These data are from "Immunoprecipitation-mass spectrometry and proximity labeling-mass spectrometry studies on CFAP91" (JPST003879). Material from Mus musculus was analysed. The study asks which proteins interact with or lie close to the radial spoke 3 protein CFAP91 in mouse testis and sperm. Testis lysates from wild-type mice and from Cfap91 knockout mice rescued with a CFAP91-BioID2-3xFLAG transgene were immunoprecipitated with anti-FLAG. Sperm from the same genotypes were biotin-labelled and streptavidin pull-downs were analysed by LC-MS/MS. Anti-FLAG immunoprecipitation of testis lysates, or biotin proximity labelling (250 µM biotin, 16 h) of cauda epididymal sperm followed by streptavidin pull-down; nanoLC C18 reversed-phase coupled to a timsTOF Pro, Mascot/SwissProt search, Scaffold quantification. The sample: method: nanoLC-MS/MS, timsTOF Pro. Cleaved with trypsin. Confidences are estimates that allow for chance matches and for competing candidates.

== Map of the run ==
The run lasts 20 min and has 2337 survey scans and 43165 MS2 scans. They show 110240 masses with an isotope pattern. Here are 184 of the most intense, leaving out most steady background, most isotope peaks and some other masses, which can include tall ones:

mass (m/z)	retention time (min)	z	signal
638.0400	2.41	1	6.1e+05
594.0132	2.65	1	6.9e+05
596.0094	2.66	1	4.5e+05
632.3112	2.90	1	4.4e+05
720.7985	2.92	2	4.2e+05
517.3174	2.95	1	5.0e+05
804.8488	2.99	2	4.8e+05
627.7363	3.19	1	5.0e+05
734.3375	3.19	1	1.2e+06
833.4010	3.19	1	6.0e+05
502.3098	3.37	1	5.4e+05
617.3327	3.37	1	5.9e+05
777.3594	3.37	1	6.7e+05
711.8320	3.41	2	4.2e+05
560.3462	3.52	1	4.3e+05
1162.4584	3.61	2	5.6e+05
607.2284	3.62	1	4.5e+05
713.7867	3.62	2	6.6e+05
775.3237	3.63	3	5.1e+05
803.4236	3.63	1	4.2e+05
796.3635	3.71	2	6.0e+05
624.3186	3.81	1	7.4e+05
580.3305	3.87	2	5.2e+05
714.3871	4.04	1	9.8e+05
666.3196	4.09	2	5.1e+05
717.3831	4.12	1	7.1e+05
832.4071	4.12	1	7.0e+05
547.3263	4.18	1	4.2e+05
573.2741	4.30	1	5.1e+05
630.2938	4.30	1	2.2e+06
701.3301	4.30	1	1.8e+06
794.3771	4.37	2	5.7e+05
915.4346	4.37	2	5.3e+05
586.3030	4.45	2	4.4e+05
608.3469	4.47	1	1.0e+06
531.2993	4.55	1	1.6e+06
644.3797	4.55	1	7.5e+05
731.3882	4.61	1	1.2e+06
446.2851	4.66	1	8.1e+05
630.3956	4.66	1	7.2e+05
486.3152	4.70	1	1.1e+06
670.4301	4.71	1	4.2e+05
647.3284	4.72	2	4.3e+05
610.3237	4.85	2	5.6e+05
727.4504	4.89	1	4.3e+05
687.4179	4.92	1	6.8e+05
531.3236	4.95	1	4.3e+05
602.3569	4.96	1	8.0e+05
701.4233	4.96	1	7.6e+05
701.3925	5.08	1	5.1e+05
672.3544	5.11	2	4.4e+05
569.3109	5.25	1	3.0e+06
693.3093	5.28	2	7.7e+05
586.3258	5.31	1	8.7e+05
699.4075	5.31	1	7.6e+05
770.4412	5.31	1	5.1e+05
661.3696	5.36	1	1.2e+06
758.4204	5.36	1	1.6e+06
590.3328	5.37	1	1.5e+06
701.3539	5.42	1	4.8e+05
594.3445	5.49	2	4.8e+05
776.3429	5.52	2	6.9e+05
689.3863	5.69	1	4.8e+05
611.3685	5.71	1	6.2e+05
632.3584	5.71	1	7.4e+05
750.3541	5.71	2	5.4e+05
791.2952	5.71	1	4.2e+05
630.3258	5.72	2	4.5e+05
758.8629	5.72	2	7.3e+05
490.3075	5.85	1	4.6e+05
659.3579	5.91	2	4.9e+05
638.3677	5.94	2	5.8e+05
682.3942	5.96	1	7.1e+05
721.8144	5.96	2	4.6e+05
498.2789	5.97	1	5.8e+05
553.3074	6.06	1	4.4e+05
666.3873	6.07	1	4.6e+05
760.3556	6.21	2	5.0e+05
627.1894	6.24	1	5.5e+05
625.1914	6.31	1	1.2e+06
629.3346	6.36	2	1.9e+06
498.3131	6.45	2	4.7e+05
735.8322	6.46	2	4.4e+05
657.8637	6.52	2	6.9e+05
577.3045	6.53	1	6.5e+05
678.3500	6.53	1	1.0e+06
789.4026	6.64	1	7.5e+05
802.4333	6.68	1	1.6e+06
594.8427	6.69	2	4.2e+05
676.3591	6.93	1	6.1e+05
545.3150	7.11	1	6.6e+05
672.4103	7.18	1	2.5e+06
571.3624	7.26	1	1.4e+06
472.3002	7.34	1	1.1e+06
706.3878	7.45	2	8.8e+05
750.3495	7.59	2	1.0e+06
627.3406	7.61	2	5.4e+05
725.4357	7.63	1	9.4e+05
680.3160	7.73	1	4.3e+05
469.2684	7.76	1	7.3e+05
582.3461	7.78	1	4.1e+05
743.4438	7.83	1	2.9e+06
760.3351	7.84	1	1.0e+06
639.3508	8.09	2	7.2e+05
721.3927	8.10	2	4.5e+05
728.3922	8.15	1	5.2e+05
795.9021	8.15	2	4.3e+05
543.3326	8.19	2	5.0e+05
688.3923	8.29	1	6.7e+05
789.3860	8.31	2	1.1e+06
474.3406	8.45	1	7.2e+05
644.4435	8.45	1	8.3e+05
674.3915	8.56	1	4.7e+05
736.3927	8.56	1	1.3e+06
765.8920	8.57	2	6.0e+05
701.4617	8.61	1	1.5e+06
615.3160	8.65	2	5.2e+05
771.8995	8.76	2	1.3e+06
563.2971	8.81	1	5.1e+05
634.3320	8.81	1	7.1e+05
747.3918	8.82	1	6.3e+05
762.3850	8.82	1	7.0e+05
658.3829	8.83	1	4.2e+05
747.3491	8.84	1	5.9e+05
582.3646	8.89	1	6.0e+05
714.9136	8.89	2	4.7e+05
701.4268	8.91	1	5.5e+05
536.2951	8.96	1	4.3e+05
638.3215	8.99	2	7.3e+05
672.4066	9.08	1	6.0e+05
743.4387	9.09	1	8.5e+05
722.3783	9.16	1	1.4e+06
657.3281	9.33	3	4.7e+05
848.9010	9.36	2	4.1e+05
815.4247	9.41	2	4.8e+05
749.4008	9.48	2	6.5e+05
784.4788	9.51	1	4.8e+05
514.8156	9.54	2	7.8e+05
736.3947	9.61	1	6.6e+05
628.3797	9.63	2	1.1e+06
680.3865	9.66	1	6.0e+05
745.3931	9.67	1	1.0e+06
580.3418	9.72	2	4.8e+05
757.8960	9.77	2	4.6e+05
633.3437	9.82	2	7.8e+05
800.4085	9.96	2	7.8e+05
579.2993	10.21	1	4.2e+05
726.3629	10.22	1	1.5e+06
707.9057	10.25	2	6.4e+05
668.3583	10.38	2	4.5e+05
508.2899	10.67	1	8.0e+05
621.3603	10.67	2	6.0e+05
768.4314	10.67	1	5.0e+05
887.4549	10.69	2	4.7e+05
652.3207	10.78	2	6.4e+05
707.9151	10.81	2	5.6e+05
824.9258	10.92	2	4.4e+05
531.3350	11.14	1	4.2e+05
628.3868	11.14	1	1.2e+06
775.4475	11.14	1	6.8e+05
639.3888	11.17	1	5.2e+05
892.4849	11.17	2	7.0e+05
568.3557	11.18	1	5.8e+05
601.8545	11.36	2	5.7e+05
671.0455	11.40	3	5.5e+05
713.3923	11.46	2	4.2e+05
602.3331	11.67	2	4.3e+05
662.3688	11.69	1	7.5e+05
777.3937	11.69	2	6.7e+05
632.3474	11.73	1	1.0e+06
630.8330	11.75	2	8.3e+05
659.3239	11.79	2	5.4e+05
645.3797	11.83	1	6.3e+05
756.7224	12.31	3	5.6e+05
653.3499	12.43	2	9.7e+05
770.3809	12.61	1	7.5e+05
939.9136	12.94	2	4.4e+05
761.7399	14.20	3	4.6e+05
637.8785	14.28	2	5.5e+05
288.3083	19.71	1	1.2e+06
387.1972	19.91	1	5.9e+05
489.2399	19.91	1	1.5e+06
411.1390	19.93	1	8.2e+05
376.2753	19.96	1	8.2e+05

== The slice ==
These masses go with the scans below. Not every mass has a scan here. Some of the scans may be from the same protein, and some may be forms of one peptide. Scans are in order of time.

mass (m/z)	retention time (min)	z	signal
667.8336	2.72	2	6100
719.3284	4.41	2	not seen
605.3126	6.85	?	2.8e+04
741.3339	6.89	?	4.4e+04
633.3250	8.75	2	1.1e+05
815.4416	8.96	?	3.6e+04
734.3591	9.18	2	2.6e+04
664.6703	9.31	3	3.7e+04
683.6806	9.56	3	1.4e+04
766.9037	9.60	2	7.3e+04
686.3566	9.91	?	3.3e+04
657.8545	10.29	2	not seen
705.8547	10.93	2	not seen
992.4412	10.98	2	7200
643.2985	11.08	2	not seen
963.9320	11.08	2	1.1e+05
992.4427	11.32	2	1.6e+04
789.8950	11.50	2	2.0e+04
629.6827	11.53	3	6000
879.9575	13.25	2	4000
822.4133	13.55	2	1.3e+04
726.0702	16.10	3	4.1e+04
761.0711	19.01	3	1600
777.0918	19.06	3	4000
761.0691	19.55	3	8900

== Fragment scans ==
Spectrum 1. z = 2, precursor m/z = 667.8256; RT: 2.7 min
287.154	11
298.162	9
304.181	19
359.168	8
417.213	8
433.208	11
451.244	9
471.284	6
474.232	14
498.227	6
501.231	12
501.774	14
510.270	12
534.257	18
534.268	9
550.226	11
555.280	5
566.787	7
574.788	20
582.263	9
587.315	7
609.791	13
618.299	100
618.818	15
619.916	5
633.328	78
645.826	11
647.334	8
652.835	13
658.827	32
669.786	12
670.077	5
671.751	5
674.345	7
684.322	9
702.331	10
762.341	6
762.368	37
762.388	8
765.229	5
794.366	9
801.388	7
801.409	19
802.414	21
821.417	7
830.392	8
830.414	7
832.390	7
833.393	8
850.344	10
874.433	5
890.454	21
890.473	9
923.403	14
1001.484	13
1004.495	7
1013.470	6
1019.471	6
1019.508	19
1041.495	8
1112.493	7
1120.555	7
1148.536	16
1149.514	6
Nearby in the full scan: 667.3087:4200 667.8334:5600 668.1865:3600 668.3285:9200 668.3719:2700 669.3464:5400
Interpreted peaks: 433.208 = y3 +EER | 534.257 = y4 +T | 633.328 = y5 +V | 762.368 = y6 +E | 890.454 = y7 +K | 1019.508 = y8 +E | 1148.536 = y9 +E | 574.788 = y9^2 | 618.299 = y10^2 +S | 287.154 = b5^2 | 702.331 = b6 +E | 801.409 = b7 +V | 1001.484 = y8-H2O | 609.791 = y10-NH3^2 | 555.280 = b5-H2O | 684.322 = b6-H2O | 1013.470 = b9-H2O | 674.345 = a6 | 658.827 = p-H2O^2
Proposed sequence: VSEEKEVTEER
How sure: almost certain
Runners-up: none
Protein: Protein hinderin (Kiaa1328, Q6NZK5)

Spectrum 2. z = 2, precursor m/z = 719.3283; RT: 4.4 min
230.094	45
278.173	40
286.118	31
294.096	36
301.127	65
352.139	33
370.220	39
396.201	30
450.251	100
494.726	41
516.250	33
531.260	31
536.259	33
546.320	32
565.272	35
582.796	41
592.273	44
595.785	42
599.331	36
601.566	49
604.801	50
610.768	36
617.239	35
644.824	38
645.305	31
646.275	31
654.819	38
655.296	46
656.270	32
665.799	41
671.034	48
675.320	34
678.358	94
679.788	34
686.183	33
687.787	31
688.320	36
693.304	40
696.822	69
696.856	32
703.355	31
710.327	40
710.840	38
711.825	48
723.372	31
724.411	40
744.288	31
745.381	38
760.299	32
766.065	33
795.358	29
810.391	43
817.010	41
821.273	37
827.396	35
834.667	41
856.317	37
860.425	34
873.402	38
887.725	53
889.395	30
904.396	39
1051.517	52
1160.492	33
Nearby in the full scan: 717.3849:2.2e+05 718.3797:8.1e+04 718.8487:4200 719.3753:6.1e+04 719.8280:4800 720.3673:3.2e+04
Interpreted peaks: 450.251 = y4 | 565.272 = y5 +D | 678.358 = y6 +I | 604.801 = y11^2 | 516.250 = b5 | 760.299 = b7 +ED | 873.402 = b8 +I | 494.726 = b9^2 +D | 1160.492 = b11 +TA | 646.275 = b12^2 +M | 904.396 = y8-H2O | 595.785 = y11-H2O^2 | 710.327 = p-H2O^2
Proposed sequence: [Carbamidomethyl]-GDASKEDIDTAMK
How sure: less likely
Runners-up: GD[Carbamidomethyl]ASKEDIDTAMK (less likely)
Protein: Hydroxyacyl-coenzyme A dehydrogenase, mitochondrial (Hadh, Q61425), if the peptide is right

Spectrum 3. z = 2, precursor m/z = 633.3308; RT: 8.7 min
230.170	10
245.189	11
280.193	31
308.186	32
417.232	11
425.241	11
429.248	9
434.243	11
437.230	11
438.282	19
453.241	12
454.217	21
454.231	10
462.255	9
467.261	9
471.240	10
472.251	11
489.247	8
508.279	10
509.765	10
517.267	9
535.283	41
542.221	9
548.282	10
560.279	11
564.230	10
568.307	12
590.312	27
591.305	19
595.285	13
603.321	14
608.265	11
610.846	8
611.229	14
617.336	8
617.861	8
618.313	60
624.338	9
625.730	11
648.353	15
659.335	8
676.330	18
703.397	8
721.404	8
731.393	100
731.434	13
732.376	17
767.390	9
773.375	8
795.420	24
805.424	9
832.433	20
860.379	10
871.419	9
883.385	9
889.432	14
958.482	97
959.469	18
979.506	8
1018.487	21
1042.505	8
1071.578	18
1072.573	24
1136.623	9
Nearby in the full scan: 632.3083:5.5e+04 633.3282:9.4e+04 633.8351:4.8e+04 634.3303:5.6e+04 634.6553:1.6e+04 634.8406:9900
Interpreted peaks: 535.283 = y5 | 648.353 = y6 +I | 795.420 = y7 +F | 958.482 = y8 +Y | 1071.578 = y9 +I | 471.240 = b3 +[Carbamidomethyl]-HIY | 618.313 = b4 +F | 731.393 = b5 +I | 832.433 = b6 +T | 1018.487 = b8 +GE | 560.279 = b9^2 +T | 517.267 = y5-H2O | 590.312 = a4 | 703.397 = a5
Proposed sequence: [Carbamidomethyl]-HIYFITGETK
How sure: highly likely
Runners-up: none
Protein: Heat shock protein HSP 90-alpha (Hsp90aa1, P07901)

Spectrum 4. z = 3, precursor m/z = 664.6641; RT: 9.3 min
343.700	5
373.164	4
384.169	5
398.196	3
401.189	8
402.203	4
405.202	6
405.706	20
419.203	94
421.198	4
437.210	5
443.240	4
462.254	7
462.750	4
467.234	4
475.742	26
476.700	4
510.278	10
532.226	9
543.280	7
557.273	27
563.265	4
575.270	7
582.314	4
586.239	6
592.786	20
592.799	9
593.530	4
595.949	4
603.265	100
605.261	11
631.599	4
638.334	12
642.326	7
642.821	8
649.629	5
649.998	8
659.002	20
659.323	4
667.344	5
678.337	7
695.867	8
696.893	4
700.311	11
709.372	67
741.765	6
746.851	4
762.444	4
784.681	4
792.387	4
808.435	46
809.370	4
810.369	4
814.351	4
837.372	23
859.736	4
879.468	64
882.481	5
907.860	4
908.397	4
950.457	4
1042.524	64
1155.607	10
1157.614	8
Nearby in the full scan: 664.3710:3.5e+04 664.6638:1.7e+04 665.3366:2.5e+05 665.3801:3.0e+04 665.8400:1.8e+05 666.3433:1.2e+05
Interpreted peaks: 510.278 = y4 | 638.334 = y5 +Q | 709.372 = y6 +A | 808.435 = y7 +V | 879.468 = y8 +A | 1042.524 = y9 +Y | 1155.607 = y10 +I | 532.226 = b4 | 603.265 = b5 +A | 700.311 = b6 +P | 837.372 = b7 +H | 950.457 = b8 +I | 557.273 = b9^2 +Y | 592.786 = b10^2 +A | 642.326 = b11^2 +V | 792.387 = b14^2 +AQT | 586.239 = b5-NH3 | 659.002 = p-NH3^3
Proposed sequence: REDMAPHIYAVAQTAYR
How sure: almost certain
Runners-up: none
Protein: Unconventional myosin-XVIIIa (Myo18a, Q9JMH9)

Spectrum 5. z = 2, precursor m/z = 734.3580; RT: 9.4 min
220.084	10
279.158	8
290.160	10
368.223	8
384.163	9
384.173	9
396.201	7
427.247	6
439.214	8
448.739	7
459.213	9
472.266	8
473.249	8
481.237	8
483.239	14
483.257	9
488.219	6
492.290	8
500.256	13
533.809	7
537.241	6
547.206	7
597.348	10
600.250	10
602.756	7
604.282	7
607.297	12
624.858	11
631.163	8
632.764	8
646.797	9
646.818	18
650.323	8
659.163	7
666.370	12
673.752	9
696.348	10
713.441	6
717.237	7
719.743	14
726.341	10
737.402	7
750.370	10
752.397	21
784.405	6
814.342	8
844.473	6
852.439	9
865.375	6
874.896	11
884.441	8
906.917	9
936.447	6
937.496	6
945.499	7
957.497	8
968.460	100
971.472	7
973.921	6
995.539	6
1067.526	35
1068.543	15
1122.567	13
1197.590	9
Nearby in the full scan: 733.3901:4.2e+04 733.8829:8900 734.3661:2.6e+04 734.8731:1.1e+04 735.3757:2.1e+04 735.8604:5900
Interpreted peaks: 752.397 = y6 | 968.460 = y8 +SE | 1067.526 = y9 +V | 500.256 = b5 | 646.818 = y11-NH3^2
Proposed sequence: SANQVSESFTELR
How sure: highly likely
Runners-up: none
Protein: Protein hinderin (Kiaa1328, Q6NZK5)

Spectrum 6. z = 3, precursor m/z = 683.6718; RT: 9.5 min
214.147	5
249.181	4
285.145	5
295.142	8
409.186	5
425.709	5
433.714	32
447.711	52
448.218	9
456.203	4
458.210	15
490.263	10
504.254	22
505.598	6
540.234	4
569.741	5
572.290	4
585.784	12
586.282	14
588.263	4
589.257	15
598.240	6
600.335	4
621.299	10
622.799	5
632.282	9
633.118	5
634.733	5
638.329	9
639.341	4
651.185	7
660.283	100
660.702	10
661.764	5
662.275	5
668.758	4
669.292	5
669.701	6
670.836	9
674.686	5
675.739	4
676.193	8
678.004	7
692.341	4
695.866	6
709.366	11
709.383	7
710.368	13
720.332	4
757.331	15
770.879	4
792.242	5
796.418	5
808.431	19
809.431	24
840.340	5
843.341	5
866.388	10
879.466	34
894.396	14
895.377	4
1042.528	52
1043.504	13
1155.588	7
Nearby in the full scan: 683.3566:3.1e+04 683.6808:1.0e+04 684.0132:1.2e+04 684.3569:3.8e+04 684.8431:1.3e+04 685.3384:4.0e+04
Compared with scan 4, the neutral mass is about 57.02 Da heavier. Recurring here: that scan's y5, y6, y7, y8 and y9. Moved by the same mass, divided by the ion's charge: that scan's b5 to 660.283, b6 to 757.331, b7 to 894.396, b9^2 to 585.784, b10^2 to 621.299.
Interpreted peaks: 638.329 = y5 | 709.366 = y6 +A | 808.431 = y7 +V | 879.466 = y8 +A | 1042.528 = y9 +Y | 796.418 = y14^2 | 458.210 = b3 +[Carbamidomethyl]-RED | 660.283 = b5 +MA | 757.331 = b6 +P | 894.396 = b7 +H | 585.784 = b9^2 +IY | 621.299 = b10^2 +A | 670.836 = b11^2 +V | 692.341 = y6-NH3 | 632.282 = a5 | 678.004 = p-NH3^3 | 586.282 = b9^2 13C
Proposed sequence: [Carbamidomethyl]-REDMAPHIYAVAQTAYR
How sure: about even
Runners-up: RED[Carbamidomethyl]MAPHIYAVAQTAYR (less likely); RE[Carbamidomethyl]DMAPHIYAVAQTAYR (less likely)
Protein: Unconventional myosin-XVIIIa (Myo18a, Q9JMH9), if the peptide is right

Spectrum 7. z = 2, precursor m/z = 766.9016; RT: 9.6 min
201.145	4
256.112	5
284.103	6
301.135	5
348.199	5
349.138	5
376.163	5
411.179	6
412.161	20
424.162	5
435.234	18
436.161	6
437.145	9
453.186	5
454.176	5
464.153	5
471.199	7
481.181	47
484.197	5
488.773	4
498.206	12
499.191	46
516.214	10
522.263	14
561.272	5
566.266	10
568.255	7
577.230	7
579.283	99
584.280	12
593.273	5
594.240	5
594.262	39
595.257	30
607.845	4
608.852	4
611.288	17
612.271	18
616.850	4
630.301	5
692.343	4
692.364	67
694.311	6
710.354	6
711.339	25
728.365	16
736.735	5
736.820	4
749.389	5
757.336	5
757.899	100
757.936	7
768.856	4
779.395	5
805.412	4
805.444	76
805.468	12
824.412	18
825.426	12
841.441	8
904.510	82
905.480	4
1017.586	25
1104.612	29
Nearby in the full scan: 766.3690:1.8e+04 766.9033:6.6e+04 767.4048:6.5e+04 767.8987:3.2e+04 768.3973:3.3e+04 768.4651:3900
Interpreted peaks: 522.263 = y6 | 579.283 = y7 +G | 692.364 = y8 +L | 805.444 = y9 +L | 904.510 = y10 +V | 1017.586 = y11 +I | 1104.612 = y12 +S | 616.850 = y13^2 +Q | 516.214 = b4 | 728.365 = b6 +IV | 841.441 = b7 +L | 561.272 = y7-H2O | 607.845 = y13-H2O^2 | 498.206 = b4-H2O | 611.288 = b5-H2O | 612.271 = b5-NH3 | 710.354 = b6-H2O | 711.339 = b6-NH3 | 824.412 = b7-NH3 | 757.899 = p-H2O^2
Proposed sequence: [Carbamidomethyl]-QDQSIVLLGSSGSGK
How sure: more likely than not
Runners-up: QD[Carbamidomethyl]QSIVLLGSSGSGK (less likely)
Protein: Unconventional myosin-XVIIIa (Myo18a, Q9JMH9), if the peptide is right

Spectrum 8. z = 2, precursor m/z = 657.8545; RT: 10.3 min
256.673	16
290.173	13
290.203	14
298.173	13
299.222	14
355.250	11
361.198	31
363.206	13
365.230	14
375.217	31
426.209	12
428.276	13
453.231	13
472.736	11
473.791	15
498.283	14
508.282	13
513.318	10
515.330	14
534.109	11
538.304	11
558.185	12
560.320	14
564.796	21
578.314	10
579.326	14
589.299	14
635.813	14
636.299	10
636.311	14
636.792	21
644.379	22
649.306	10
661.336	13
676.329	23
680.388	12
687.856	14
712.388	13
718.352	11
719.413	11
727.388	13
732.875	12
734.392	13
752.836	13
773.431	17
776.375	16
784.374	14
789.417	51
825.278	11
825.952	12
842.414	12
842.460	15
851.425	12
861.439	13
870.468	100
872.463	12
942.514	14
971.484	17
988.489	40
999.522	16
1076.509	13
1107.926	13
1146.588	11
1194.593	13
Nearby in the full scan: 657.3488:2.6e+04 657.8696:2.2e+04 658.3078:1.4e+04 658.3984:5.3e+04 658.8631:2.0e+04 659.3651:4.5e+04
Interpreted peaks: 589.299 = y5 | 676.329 = y6 +S | 789.417 = y7 +I | 988.489 = y9 +QA | 971.484 = y9-NH3 | 578.314 = y11-NH3^2 | 508.282 = b6-H2O
Proposed sequence: AAAIQAISLDADR
How sure: highly likely
Runners-up: none
Protein: Semaphorin-7A (Sema7a, Q9QUR8)

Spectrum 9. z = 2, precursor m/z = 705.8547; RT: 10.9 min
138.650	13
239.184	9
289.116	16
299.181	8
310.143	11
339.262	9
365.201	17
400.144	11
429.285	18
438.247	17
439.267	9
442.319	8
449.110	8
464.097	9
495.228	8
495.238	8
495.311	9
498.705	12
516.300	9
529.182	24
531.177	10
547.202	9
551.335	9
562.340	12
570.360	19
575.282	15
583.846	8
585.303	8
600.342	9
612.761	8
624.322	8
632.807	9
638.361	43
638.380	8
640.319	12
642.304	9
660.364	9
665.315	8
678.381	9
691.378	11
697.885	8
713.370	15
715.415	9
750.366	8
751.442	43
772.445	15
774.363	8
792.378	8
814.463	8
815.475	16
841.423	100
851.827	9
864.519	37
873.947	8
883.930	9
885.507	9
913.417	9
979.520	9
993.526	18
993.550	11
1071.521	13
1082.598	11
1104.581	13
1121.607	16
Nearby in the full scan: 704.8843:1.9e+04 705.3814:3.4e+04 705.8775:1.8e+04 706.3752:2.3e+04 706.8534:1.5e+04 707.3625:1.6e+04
Interpreted peaks: 638.361 = y5 | 751.442 = y6 +L | 864.519 = y7 +L | 993.550 = y8 +E | 1121.607 = y9 +Q | 1104.581 = y9-NH3 | 632.807 = y10-NH3^2
Proposed sequence: EC[Carbamidomethyl]QELLSLYQK
How sure: almost certain
Runners-up: none
Protein: Protein hinderin (Kiaa1328, Q6NZK5)

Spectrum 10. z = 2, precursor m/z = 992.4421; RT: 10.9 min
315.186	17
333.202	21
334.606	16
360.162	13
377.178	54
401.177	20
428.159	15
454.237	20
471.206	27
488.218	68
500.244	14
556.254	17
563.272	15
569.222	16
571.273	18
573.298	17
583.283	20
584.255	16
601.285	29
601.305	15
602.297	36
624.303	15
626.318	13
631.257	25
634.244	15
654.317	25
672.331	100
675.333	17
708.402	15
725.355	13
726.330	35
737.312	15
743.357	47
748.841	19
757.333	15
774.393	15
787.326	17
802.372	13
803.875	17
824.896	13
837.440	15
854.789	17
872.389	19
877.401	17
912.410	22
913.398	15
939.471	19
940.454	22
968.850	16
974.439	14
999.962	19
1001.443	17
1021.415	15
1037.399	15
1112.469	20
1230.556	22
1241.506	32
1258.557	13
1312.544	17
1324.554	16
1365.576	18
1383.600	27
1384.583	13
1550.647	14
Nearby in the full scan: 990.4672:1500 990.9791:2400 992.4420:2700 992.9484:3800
Interpreted peaks: 563.272 = y4 | 726.330 = y5 +Y | 912.410 = y6 +W | 1112.469 = y8 +EA | 1312.544 = y10 +AE | 1383.600 = y11 +A | 748.841 = y12^2 +I | 877.401 = y14^2 +EQ | 601.285 = b5 | 672.331 = b6 +A | 743.357 = b7 +A | 872.389 = b8 +E | 1001.443 = b9 +E | 1258.557 = b11 +AW | 1365.576 = y11-H2O | 803.875 = y13-H2O^2 | 583.283 = b5-H2O | 584.255 = b5-NH3 | 654.317 = b6-H2O | 725.355 = b7-H2O | 1230.556 = a11
Proposed sequence: TEEQIAAEEAWYE[Carbamidomethyl]TEK
How sure: less likely
Runners-up: TEEQIAAEEAWYETE[Carbamidomethyl]K (less likely)
Protein: Unconventional myosin-XVIIIa (Myo18a, Q9JMH9), if the peptide is right

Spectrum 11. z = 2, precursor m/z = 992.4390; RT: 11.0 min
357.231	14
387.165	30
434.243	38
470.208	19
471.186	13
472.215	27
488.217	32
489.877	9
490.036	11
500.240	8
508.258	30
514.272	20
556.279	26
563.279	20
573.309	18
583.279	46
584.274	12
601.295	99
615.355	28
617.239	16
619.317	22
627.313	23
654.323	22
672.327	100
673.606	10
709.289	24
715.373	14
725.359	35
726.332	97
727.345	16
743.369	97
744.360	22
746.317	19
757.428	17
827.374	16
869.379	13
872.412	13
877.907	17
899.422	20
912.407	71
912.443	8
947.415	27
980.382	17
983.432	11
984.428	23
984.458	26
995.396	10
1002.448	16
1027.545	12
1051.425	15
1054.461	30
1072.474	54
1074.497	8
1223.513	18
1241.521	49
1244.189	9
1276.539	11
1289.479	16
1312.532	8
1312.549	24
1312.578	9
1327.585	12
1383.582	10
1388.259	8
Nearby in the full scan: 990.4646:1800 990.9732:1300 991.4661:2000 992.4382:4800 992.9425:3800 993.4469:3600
Interpreted peaks: 726.332 = y5 | 912.407 = y6 +W | 983.432 = y7 +A | 1241.521 = y9 +EE | 1312.578 = y10 +A | 1383.582 = y11 +A | 672.327 = b6 | 743.369 = b7 +A | 872.412 = b8 +E | 1072.474 = b10 +EA | 1223.513 = y9-H2O | 583.279 = b5-H2O | 725.359 = b7-H2O | 984.428 = b9-NH3 | 1054.461 = b10-H2O | 387.165 = int. EAW
Proposed sequence: TEEQIAAEEAWYE[Carbamidomethyl]TEK
How sure: less likely
Runners-up: TEEQIAAEEAWYETE[Carbamidomethyl]K (less likely)
Protein: Unconventional myosin-XVIIIa (Myo18a, Q9JMH9), if the peptide is right

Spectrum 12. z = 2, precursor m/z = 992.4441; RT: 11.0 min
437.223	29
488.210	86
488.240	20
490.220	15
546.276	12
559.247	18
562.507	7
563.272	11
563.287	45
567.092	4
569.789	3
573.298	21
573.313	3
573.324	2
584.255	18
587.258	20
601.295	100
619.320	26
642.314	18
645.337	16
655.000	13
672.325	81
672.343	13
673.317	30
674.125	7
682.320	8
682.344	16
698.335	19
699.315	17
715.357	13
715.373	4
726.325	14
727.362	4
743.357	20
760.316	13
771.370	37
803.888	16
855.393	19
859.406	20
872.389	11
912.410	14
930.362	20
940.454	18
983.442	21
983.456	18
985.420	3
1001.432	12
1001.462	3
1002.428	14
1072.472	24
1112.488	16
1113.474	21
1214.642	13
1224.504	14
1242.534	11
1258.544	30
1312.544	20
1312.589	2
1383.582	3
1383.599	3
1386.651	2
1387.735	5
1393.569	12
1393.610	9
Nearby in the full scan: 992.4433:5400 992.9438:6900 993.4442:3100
Interpreted peaks: 563.272 = y4 | 726.325 = y5 +Y | 912.410 = y6 +W | 983.442 = y7 +A | 1112.488 = y8 +E | 1312.589 = y10 +AE | 1383.599 = y11 +A | 672.325 = b6 | 743.357 = b7 +A | 872.389 = b8 +E | 1001.432 = b9 +E | 1072.472 = b10 +A | 1258.544 = b11 +W | 1224.504 = y9-NH3 | 803.888 = y13-H2O^2 | 584.255 = b5-NH3 | 715.357 = a7 | 1002.428 = b9 13C
Proposed sequence: TEEQIAAEEAWYE[Carbamidomethyl]TEK
How sure: less likely
Runners-up: TEEQIAAEEAWYETE[Carbamidomethyl]K (less likely)
Protein: Unconventional myosin-XVIIIa (Myo18a, Q9JMH9), if the peptide is right

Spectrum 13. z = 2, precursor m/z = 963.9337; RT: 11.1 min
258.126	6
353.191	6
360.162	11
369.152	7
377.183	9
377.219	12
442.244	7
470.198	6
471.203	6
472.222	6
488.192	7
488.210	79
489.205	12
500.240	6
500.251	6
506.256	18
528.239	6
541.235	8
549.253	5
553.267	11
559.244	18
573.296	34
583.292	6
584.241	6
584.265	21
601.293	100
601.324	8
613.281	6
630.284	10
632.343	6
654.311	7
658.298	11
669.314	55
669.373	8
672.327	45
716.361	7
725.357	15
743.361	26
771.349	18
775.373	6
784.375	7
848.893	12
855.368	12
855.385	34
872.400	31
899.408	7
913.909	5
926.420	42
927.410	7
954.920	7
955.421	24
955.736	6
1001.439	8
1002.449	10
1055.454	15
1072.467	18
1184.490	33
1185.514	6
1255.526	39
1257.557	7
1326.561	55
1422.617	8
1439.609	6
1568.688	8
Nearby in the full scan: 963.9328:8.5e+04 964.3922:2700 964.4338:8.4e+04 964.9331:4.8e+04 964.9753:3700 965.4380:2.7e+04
Interpreted peaks: 506.256 = y4 | 669.314 = y5 +Y | 855.385 = y6 +W | 926.420 = y7 +A | 1055.454 = y8 +E | 528.239 = y8^2 | 1184.490 = y9 +E | 1255.526 = y10 +A | 1326.561 = y11 +A | 784.375 = y13^2 +QI | 848.893 = y14^2 +E | 488.192 = b4 | 601.293 = b5 +I | 672.327 = b6 +A | 743.361 = b7 +A | 872.400 = b8 +E | 1001.439 = b9 +E | 1072.467 = b10 +A | 584.241 = y9-NH3^2 | 1422.617 = y12-NH3 | 775.373 = y13-H2O^2 | 584.265 = b5-NH3 | 654.311 = b6-H2O | 725.357 = b7-H2O | 855.368 = b8-NH3 | 954.920 = p-H2O^2 | 955.421 = p-NH3^2 | 1002.449 = b9 13C
Proposed sequence: TEEQIAAEEAWYETEK
How sure: almost certain
Runners-up: none
Protein: Unconventional myosin-XVIIIa (Myo18a, Q9JMH9)

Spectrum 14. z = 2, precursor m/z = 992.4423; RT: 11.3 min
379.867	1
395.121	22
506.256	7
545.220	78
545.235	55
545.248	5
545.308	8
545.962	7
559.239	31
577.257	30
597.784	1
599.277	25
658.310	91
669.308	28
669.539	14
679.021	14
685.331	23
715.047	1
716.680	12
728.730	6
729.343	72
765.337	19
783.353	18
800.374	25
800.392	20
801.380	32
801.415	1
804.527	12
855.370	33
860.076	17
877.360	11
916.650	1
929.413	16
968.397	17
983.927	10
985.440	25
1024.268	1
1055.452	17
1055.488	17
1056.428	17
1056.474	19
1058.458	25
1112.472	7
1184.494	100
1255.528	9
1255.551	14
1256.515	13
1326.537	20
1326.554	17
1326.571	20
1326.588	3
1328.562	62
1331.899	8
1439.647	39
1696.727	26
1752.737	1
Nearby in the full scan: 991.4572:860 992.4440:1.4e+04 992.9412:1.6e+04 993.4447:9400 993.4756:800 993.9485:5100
Interpreted peaks: 669.308 = y5 | 1055.452 = y8 +EAW | 1184.494 = y9 +E | 1255.551 = y10 +A | 1326.588 = y11 +A | 1439.647 = y12 +I | 545.220 = b4 | 658.310 = b5 +I | 729.343 = b6 +A | 800.374 = b7 +A | 929.413 = b8 +E | 1058.458 = b9 +E | 783.353 = b7-NH3 | 1112.472 = b10-NH3 | 983.927 = p-NH3^2
Proposed sequence: [Carbamidomethyl]-TEEQIAAEEAWYETEK
How sure: about even
Runners-up: none
Protein: Unconventional myosin-XVIIIa (Myo18a, Q9JMH9), if the peptide is right

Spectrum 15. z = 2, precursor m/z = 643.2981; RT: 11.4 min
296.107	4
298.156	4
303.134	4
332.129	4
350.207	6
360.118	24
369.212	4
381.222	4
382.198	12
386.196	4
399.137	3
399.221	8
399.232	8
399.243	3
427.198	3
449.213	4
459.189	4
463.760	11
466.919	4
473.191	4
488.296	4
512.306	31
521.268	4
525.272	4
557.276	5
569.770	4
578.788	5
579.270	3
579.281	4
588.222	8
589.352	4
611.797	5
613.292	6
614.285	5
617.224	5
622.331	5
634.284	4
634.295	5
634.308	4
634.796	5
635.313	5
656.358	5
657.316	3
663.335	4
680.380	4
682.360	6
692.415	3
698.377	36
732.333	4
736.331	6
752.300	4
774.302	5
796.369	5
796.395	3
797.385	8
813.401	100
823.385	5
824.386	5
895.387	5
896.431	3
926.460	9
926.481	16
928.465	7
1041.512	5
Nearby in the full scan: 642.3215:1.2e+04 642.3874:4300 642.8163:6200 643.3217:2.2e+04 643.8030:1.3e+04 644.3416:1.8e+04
Interpreted peaks: 512.306 = y4 | 698.377 = y5 +W | 813.401 = y6 +D | 926.481 = y7 +I | 1041.512 = y8 +D | 521.268 = y8^2 | 578.788 = y9^2 +D | 473.191 = b4 | 588.222 = b5 +D | 774.302 = b6 +W | 680.380 = y5-H2O | 796.369 = y6-NH3 | 569.770 = y9-H2O^2 | 634.284 = p-H2O^2 | 634.796 = p-NH3^2
Proposed sequence: [Acetyl]-SDDIDWLHSR
How sure: almost certain
Runners-up: none
Protein: A-kinase anchor protein 4 (Akap4, Q60662)

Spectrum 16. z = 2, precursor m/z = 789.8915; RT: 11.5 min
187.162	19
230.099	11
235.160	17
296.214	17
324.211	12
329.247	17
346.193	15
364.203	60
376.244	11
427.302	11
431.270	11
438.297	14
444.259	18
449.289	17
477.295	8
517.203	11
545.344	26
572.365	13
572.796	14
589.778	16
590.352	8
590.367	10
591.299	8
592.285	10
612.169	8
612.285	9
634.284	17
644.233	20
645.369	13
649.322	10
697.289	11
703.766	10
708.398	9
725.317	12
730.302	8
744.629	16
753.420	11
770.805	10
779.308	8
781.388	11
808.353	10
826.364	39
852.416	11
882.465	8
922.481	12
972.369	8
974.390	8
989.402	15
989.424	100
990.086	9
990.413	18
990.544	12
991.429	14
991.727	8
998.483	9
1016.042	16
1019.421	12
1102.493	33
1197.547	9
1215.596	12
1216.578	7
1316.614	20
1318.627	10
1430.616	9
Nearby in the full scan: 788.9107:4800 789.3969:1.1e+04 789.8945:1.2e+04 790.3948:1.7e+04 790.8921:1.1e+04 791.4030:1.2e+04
Interpreted peaks: 725.317 = y6 | 826.364 = y7 +T | 989.424 = y8 +Y | 1102.493 = y9 +I | 1215.596 = y10 +L | 1316.614 = y11 +T | 590.352 = b5 | 753.420 = b6 +Y | 808.353 = y7-H2O | 781.388 = p-NH3^2
Proposed sequence: YVTLIYTNYEN[Deamidated]GK
How sure: about even
Runners-up: YVTLIYTN[Deamidated]YENGK (less likely)
Protein: Glutathione S-transferase P 1 (Gstp1, P19157)

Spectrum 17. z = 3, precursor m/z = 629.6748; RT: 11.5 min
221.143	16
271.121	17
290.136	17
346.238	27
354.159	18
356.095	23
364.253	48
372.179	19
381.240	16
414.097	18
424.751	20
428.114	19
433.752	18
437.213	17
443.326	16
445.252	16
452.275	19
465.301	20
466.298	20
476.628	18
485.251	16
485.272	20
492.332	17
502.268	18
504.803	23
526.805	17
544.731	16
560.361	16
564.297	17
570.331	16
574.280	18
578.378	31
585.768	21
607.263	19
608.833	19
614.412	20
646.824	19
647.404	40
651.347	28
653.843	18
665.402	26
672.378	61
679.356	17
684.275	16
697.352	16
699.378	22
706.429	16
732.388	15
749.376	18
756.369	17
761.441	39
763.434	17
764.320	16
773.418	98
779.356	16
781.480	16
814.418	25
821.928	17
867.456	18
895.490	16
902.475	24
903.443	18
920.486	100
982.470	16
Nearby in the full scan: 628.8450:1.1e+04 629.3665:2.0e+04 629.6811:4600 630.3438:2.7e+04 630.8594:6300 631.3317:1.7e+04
Interpreted peaks: 672.378 = y5 | 773.418 = y6 +T | 920.486 = y7 +F | 578.378 = b5 | 665.402 = b6 +S | 902.475 = y7-H2O | 903.443 = y7-NH3 | 502.268 = y8-H2O^2 | 646.824 = y11-NH3^2 | 560.361 = b5-H2O | 647.404 = b6-H2O | 761.441 = b7-H2O
Proposed sequence: HLITLSNSTFTFSYKK
How sure: highly likely
Runners-up: none
Protein: 3 beta-hydroxysteroid dehydrogenase/Delta 5-->4-isomerase type 1 (Hsd3b1, P24815)

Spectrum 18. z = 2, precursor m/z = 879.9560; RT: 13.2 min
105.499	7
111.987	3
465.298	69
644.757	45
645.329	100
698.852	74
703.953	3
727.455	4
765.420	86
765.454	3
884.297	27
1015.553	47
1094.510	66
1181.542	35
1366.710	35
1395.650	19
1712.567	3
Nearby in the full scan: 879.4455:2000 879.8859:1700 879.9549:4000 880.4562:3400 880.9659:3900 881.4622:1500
Interpreted peaks: 645.329 = y5 | 1094.510 = y9 | 1181.542 = y10 +S
Proposed sequence: HLITLSNSTFTFSYK
How sure: about even
Runners-up: none
Protein: 3 beta-hydroxysteroid dehydrogenase/Delta 5-->4-isomerase type 1 (Hsd3b1, P24815), if the peptide is right

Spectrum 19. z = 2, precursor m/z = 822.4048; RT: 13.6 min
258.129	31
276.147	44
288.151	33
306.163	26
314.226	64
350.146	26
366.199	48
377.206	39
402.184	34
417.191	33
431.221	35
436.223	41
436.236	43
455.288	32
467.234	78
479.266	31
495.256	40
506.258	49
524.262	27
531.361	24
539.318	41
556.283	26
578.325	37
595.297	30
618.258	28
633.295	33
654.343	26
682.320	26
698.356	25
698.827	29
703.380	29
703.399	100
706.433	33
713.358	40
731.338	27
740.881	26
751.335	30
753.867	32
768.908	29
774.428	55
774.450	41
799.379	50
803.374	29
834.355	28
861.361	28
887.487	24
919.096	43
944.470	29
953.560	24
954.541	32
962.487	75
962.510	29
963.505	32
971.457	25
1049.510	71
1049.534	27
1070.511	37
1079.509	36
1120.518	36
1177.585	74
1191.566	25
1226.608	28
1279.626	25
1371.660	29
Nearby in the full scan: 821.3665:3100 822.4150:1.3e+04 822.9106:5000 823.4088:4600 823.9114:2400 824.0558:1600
Interpreted peaks: 703.399 = y7 | 774.428 = y8 +A | 962.487 = y10 +GM | 1049.534 = y11 +S | 1177.585 = y13 +GA | 713.358 = y15^2 +FT | 467.234 = b4 | 595.297 = b6 +GA | 682.320 = b7 +S | 944.470 = y10-H2O
Proposed sequence: FAFTGASGMAGDLVATK
How sure: highly likely
Runners-up: none
Protein: Coiled-coil domain-containing protein 13 (Ccdc13, D3YV10)

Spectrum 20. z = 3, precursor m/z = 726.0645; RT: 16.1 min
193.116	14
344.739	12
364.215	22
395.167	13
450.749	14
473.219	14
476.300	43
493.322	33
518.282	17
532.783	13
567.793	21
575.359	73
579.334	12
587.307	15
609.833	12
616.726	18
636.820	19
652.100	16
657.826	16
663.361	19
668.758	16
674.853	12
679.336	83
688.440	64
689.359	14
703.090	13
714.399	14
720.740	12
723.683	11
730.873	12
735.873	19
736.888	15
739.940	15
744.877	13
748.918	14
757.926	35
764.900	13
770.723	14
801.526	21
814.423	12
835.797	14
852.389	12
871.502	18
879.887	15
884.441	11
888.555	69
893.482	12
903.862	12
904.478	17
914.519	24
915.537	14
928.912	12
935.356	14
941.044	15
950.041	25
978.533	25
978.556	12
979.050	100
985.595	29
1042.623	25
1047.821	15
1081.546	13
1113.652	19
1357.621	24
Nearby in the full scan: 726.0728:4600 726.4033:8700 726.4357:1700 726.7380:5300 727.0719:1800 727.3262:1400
Interpreted peaks: 575.359 = y5 | 688.440 = y6 +L | 801.526 = y7 +L | 888.555 = y8 +S | 985.595 = y9 +P | 1042.623 = y10 +G | 1113.652 = y11 +A | 757.926 = y14^2 +HTY | 914.519 = y17^2 +SLL | 950.041 = y18^2 +A | 978.556 = y19^2 +G | 567.793 = b10^2 | 744.877 = b14^2 | 748.918 = y14-H2O^2 | 941.044 = y18-H2O^2 | 679.336 = b13-H2O^2 | 735.873 = b14-H2O^2 | 473.219 = int. HTYA
Proposed sequence: [Carbamidomethyl]-YGASLLHTYAGPSLLVLSTR
How sure: highly likely
Runners-up: none
Protein: Unconventional myosin-XVIIIa (Myo18a, Q9JMH9)

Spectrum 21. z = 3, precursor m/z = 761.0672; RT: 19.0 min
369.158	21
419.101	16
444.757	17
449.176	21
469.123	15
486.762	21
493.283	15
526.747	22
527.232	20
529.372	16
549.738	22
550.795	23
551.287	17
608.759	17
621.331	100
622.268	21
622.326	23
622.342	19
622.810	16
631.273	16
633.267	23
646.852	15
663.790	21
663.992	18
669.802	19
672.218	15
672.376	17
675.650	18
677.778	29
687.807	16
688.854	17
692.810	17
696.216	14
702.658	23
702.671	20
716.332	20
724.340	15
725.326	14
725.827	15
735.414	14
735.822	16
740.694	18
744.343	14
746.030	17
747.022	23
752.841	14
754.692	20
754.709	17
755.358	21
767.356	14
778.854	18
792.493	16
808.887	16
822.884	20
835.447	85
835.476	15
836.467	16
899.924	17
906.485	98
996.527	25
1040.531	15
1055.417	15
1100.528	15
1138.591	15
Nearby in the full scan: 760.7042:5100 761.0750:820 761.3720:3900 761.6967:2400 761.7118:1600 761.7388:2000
Interpreted peaks: 621.331 = y7 | 835.447 = y9 +TI | 906.485 = y10 +A | 646.852 = y13-H2O^2 | 622.810 = b10-H2O^2
Proposed sequence: [Carbamidomethyl]-TTSFQHLVQYLATIAGTSGTK
How sure: less likely
Runners-up: none
Protein: Unconventional myosin-XVIIIa (Myo18a, Q9JMH9), if the peptide is right

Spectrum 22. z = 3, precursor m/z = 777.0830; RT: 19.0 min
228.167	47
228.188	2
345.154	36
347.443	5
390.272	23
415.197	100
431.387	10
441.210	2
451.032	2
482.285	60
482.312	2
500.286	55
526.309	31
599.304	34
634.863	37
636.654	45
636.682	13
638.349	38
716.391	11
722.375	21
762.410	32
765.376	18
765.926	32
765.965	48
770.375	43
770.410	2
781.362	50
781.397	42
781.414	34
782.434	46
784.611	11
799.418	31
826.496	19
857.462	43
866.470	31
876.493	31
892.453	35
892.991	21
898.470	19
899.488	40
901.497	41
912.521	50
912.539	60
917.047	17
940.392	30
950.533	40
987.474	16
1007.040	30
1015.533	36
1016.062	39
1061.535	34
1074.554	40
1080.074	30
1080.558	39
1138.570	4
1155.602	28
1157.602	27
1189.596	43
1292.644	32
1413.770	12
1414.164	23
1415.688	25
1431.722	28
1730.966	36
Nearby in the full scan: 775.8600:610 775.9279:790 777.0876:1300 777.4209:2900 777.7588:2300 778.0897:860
Interpreted peaks: 526.309 = y4 | 912.521 = y8 | 1155.602 = y10 +NE | 634.863 = y11^2 +L | 716.391 = y12^2 +Y | 765.926 = y13^2 +V | 1730.966 = y15 +SL | 901.497 = y16^2 +A | 1015.533 = y18^2 +DL | 1080.074 = y19^2 +E | 599.304 = b5 | 799.418 = b7 +SL | 1061.535 = b9 +VY | 1138.570 = y10-NH3 | 1413.770 = y12-H2O | 857.462 = y15-NH3^2 | 892.991 = y16-NH3^2 | 1007.040 = y18-NH3^2 | 781.414 = b7-H2O
Proposed sequence: [Carbamidomethyl]-LEDLASLVYLNESSVLHTLR
How sure: more likely than not
Runners-up: LE[Carbamidomethyl]DLASLVYLNESSVLHTLR (less likely)
Protein: Unconventional myosin-XVIIIa (Myo18a, Q9JMH9), if the peptide is right

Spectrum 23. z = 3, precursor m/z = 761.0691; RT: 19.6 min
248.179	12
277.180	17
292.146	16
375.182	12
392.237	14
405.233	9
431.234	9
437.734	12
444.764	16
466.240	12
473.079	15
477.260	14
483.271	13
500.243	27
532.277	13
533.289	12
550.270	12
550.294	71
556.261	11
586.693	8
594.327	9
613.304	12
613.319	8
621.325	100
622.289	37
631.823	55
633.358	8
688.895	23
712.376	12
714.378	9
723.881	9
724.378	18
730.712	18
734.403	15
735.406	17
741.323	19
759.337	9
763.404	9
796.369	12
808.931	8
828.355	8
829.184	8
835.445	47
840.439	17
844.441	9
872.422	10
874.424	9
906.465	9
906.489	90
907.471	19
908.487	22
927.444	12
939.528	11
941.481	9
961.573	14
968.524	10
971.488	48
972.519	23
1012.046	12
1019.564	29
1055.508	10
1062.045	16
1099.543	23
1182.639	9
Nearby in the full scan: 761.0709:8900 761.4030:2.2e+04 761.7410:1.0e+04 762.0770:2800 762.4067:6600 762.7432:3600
Interpreted peaks: 621.325 = y7 | 734.403 = y8 +I | 835.445 = y9 +T | 906.489 = y10 +A | 1019.564 = y11 +L | 1182.639 = y12 +Y | 1062.045 = y20^2 | 622.289 = b5 | 759.337 = b6 +H | 872.422 = b7 +L | 971.488 = b8 +V | 1099.543 = b9 +Q | 550.270 = b9^2 | 631.823 = b10^2 +Y | 723.881 = b12^2 +LA | 375.182 = y4-NH3 | 532.277 = y6-H2O | 741.323 = b6-H2O
Proposed sequence: [Carbamidomethyl]-TTSFQHLVQYLATIAGTSGTK
How sure: highly likely
Runners-up: none
Protein: Unconventional myosin-XVIIIa (Myo18a, Q9JMH9)

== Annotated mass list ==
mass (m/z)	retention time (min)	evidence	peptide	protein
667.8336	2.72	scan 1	VSEEKEVTEER	Kiaa1328
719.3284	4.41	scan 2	[Carbamidomethyl]-GDASKEDIDTAMK (only a guess)	Hadh, if the peptide is right
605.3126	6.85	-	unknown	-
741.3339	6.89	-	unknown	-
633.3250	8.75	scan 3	[Carbamidomethyl]-HIYFITGETK	Hsp90aa1
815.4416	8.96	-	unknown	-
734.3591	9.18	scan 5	SANQVSESFTELR	Kiaa1328
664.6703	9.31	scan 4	REDMAPHIYAVAQTAYR	Myo18a
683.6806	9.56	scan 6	[Carbamidomethyl]-REDMAPHIYAVAQTAYR (uncertain)	Myo18a, if the peptide is right
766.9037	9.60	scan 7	[Carbamidomethyl]-QDQSIVLLGSSGSGK (uncertain)	Myo18a, if the peptide is right
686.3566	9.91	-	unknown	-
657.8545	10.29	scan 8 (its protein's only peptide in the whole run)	AAAIQAISLDADR	Sema7a (rests on one peptide)
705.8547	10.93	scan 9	EC[Carbamidomethyl]QELLSLYQK	Kiaa1328
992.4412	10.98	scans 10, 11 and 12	TEEQIAAEEAWYE[Carbamidomethyl]TEK (only a guess)	Myo18a, if the peptide is right
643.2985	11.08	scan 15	[Acetyl]-SDDIDWLHSR	Akap4
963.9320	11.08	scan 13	TEEQIAAEEAWYETEK	Myo18a
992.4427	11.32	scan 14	[Carbamidomethyl]-TEEQIAAEEAWYETEK (only a guess)	Myo18a, if the peptide is right
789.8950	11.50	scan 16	YVTLIYTNYEN[Deamidated]GK (site uncertain)	Gstp1
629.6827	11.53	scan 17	HLITLSNSTFTFSYKK	Hsd3b1
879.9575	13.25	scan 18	HLITLSNSTFTFSYK (uncertain)	Hsd3b1, if the peptide is right
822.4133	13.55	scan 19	FAFTGASGMAGDLVATK	Ccdc13
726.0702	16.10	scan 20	[Carbamidomethyl]-YGASLLHTYAGPSLLVLSTR	Myo18a
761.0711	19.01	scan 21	[Carbamidomethyl]-TTSFQHLVQYLATIAGTSGTK (only a guess)	Myo18a, if the peptide is right
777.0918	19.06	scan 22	[Carbamidomethyl]-LEDLASLVYLNESSVLHTLR (uncertain)	Myo18a, if the peptide is right
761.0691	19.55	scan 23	[Carbamidomethyl]-TTSFQHLVQYLATIAGTSGTK	Myo18a

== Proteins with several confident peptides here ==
- Scans 1, 5 and 9: 3 peptides of Protein hinderin (Kiaa1328, Q6NZK5). These scans cover residues 111-121, 156-166 and 228-240 of its 612 residues.
- Scans 4, 13, 20 and 23: 4 peptides of Unconventional myosin-XVIIIa (Myo18a, Q9JMH9). These scans cover residues 336-351, 429-448, 467-483 and 505-525 of its 2050 residues. Scans 6, 7, 10, 11, 12, 14, 21 and 22 may belong here too.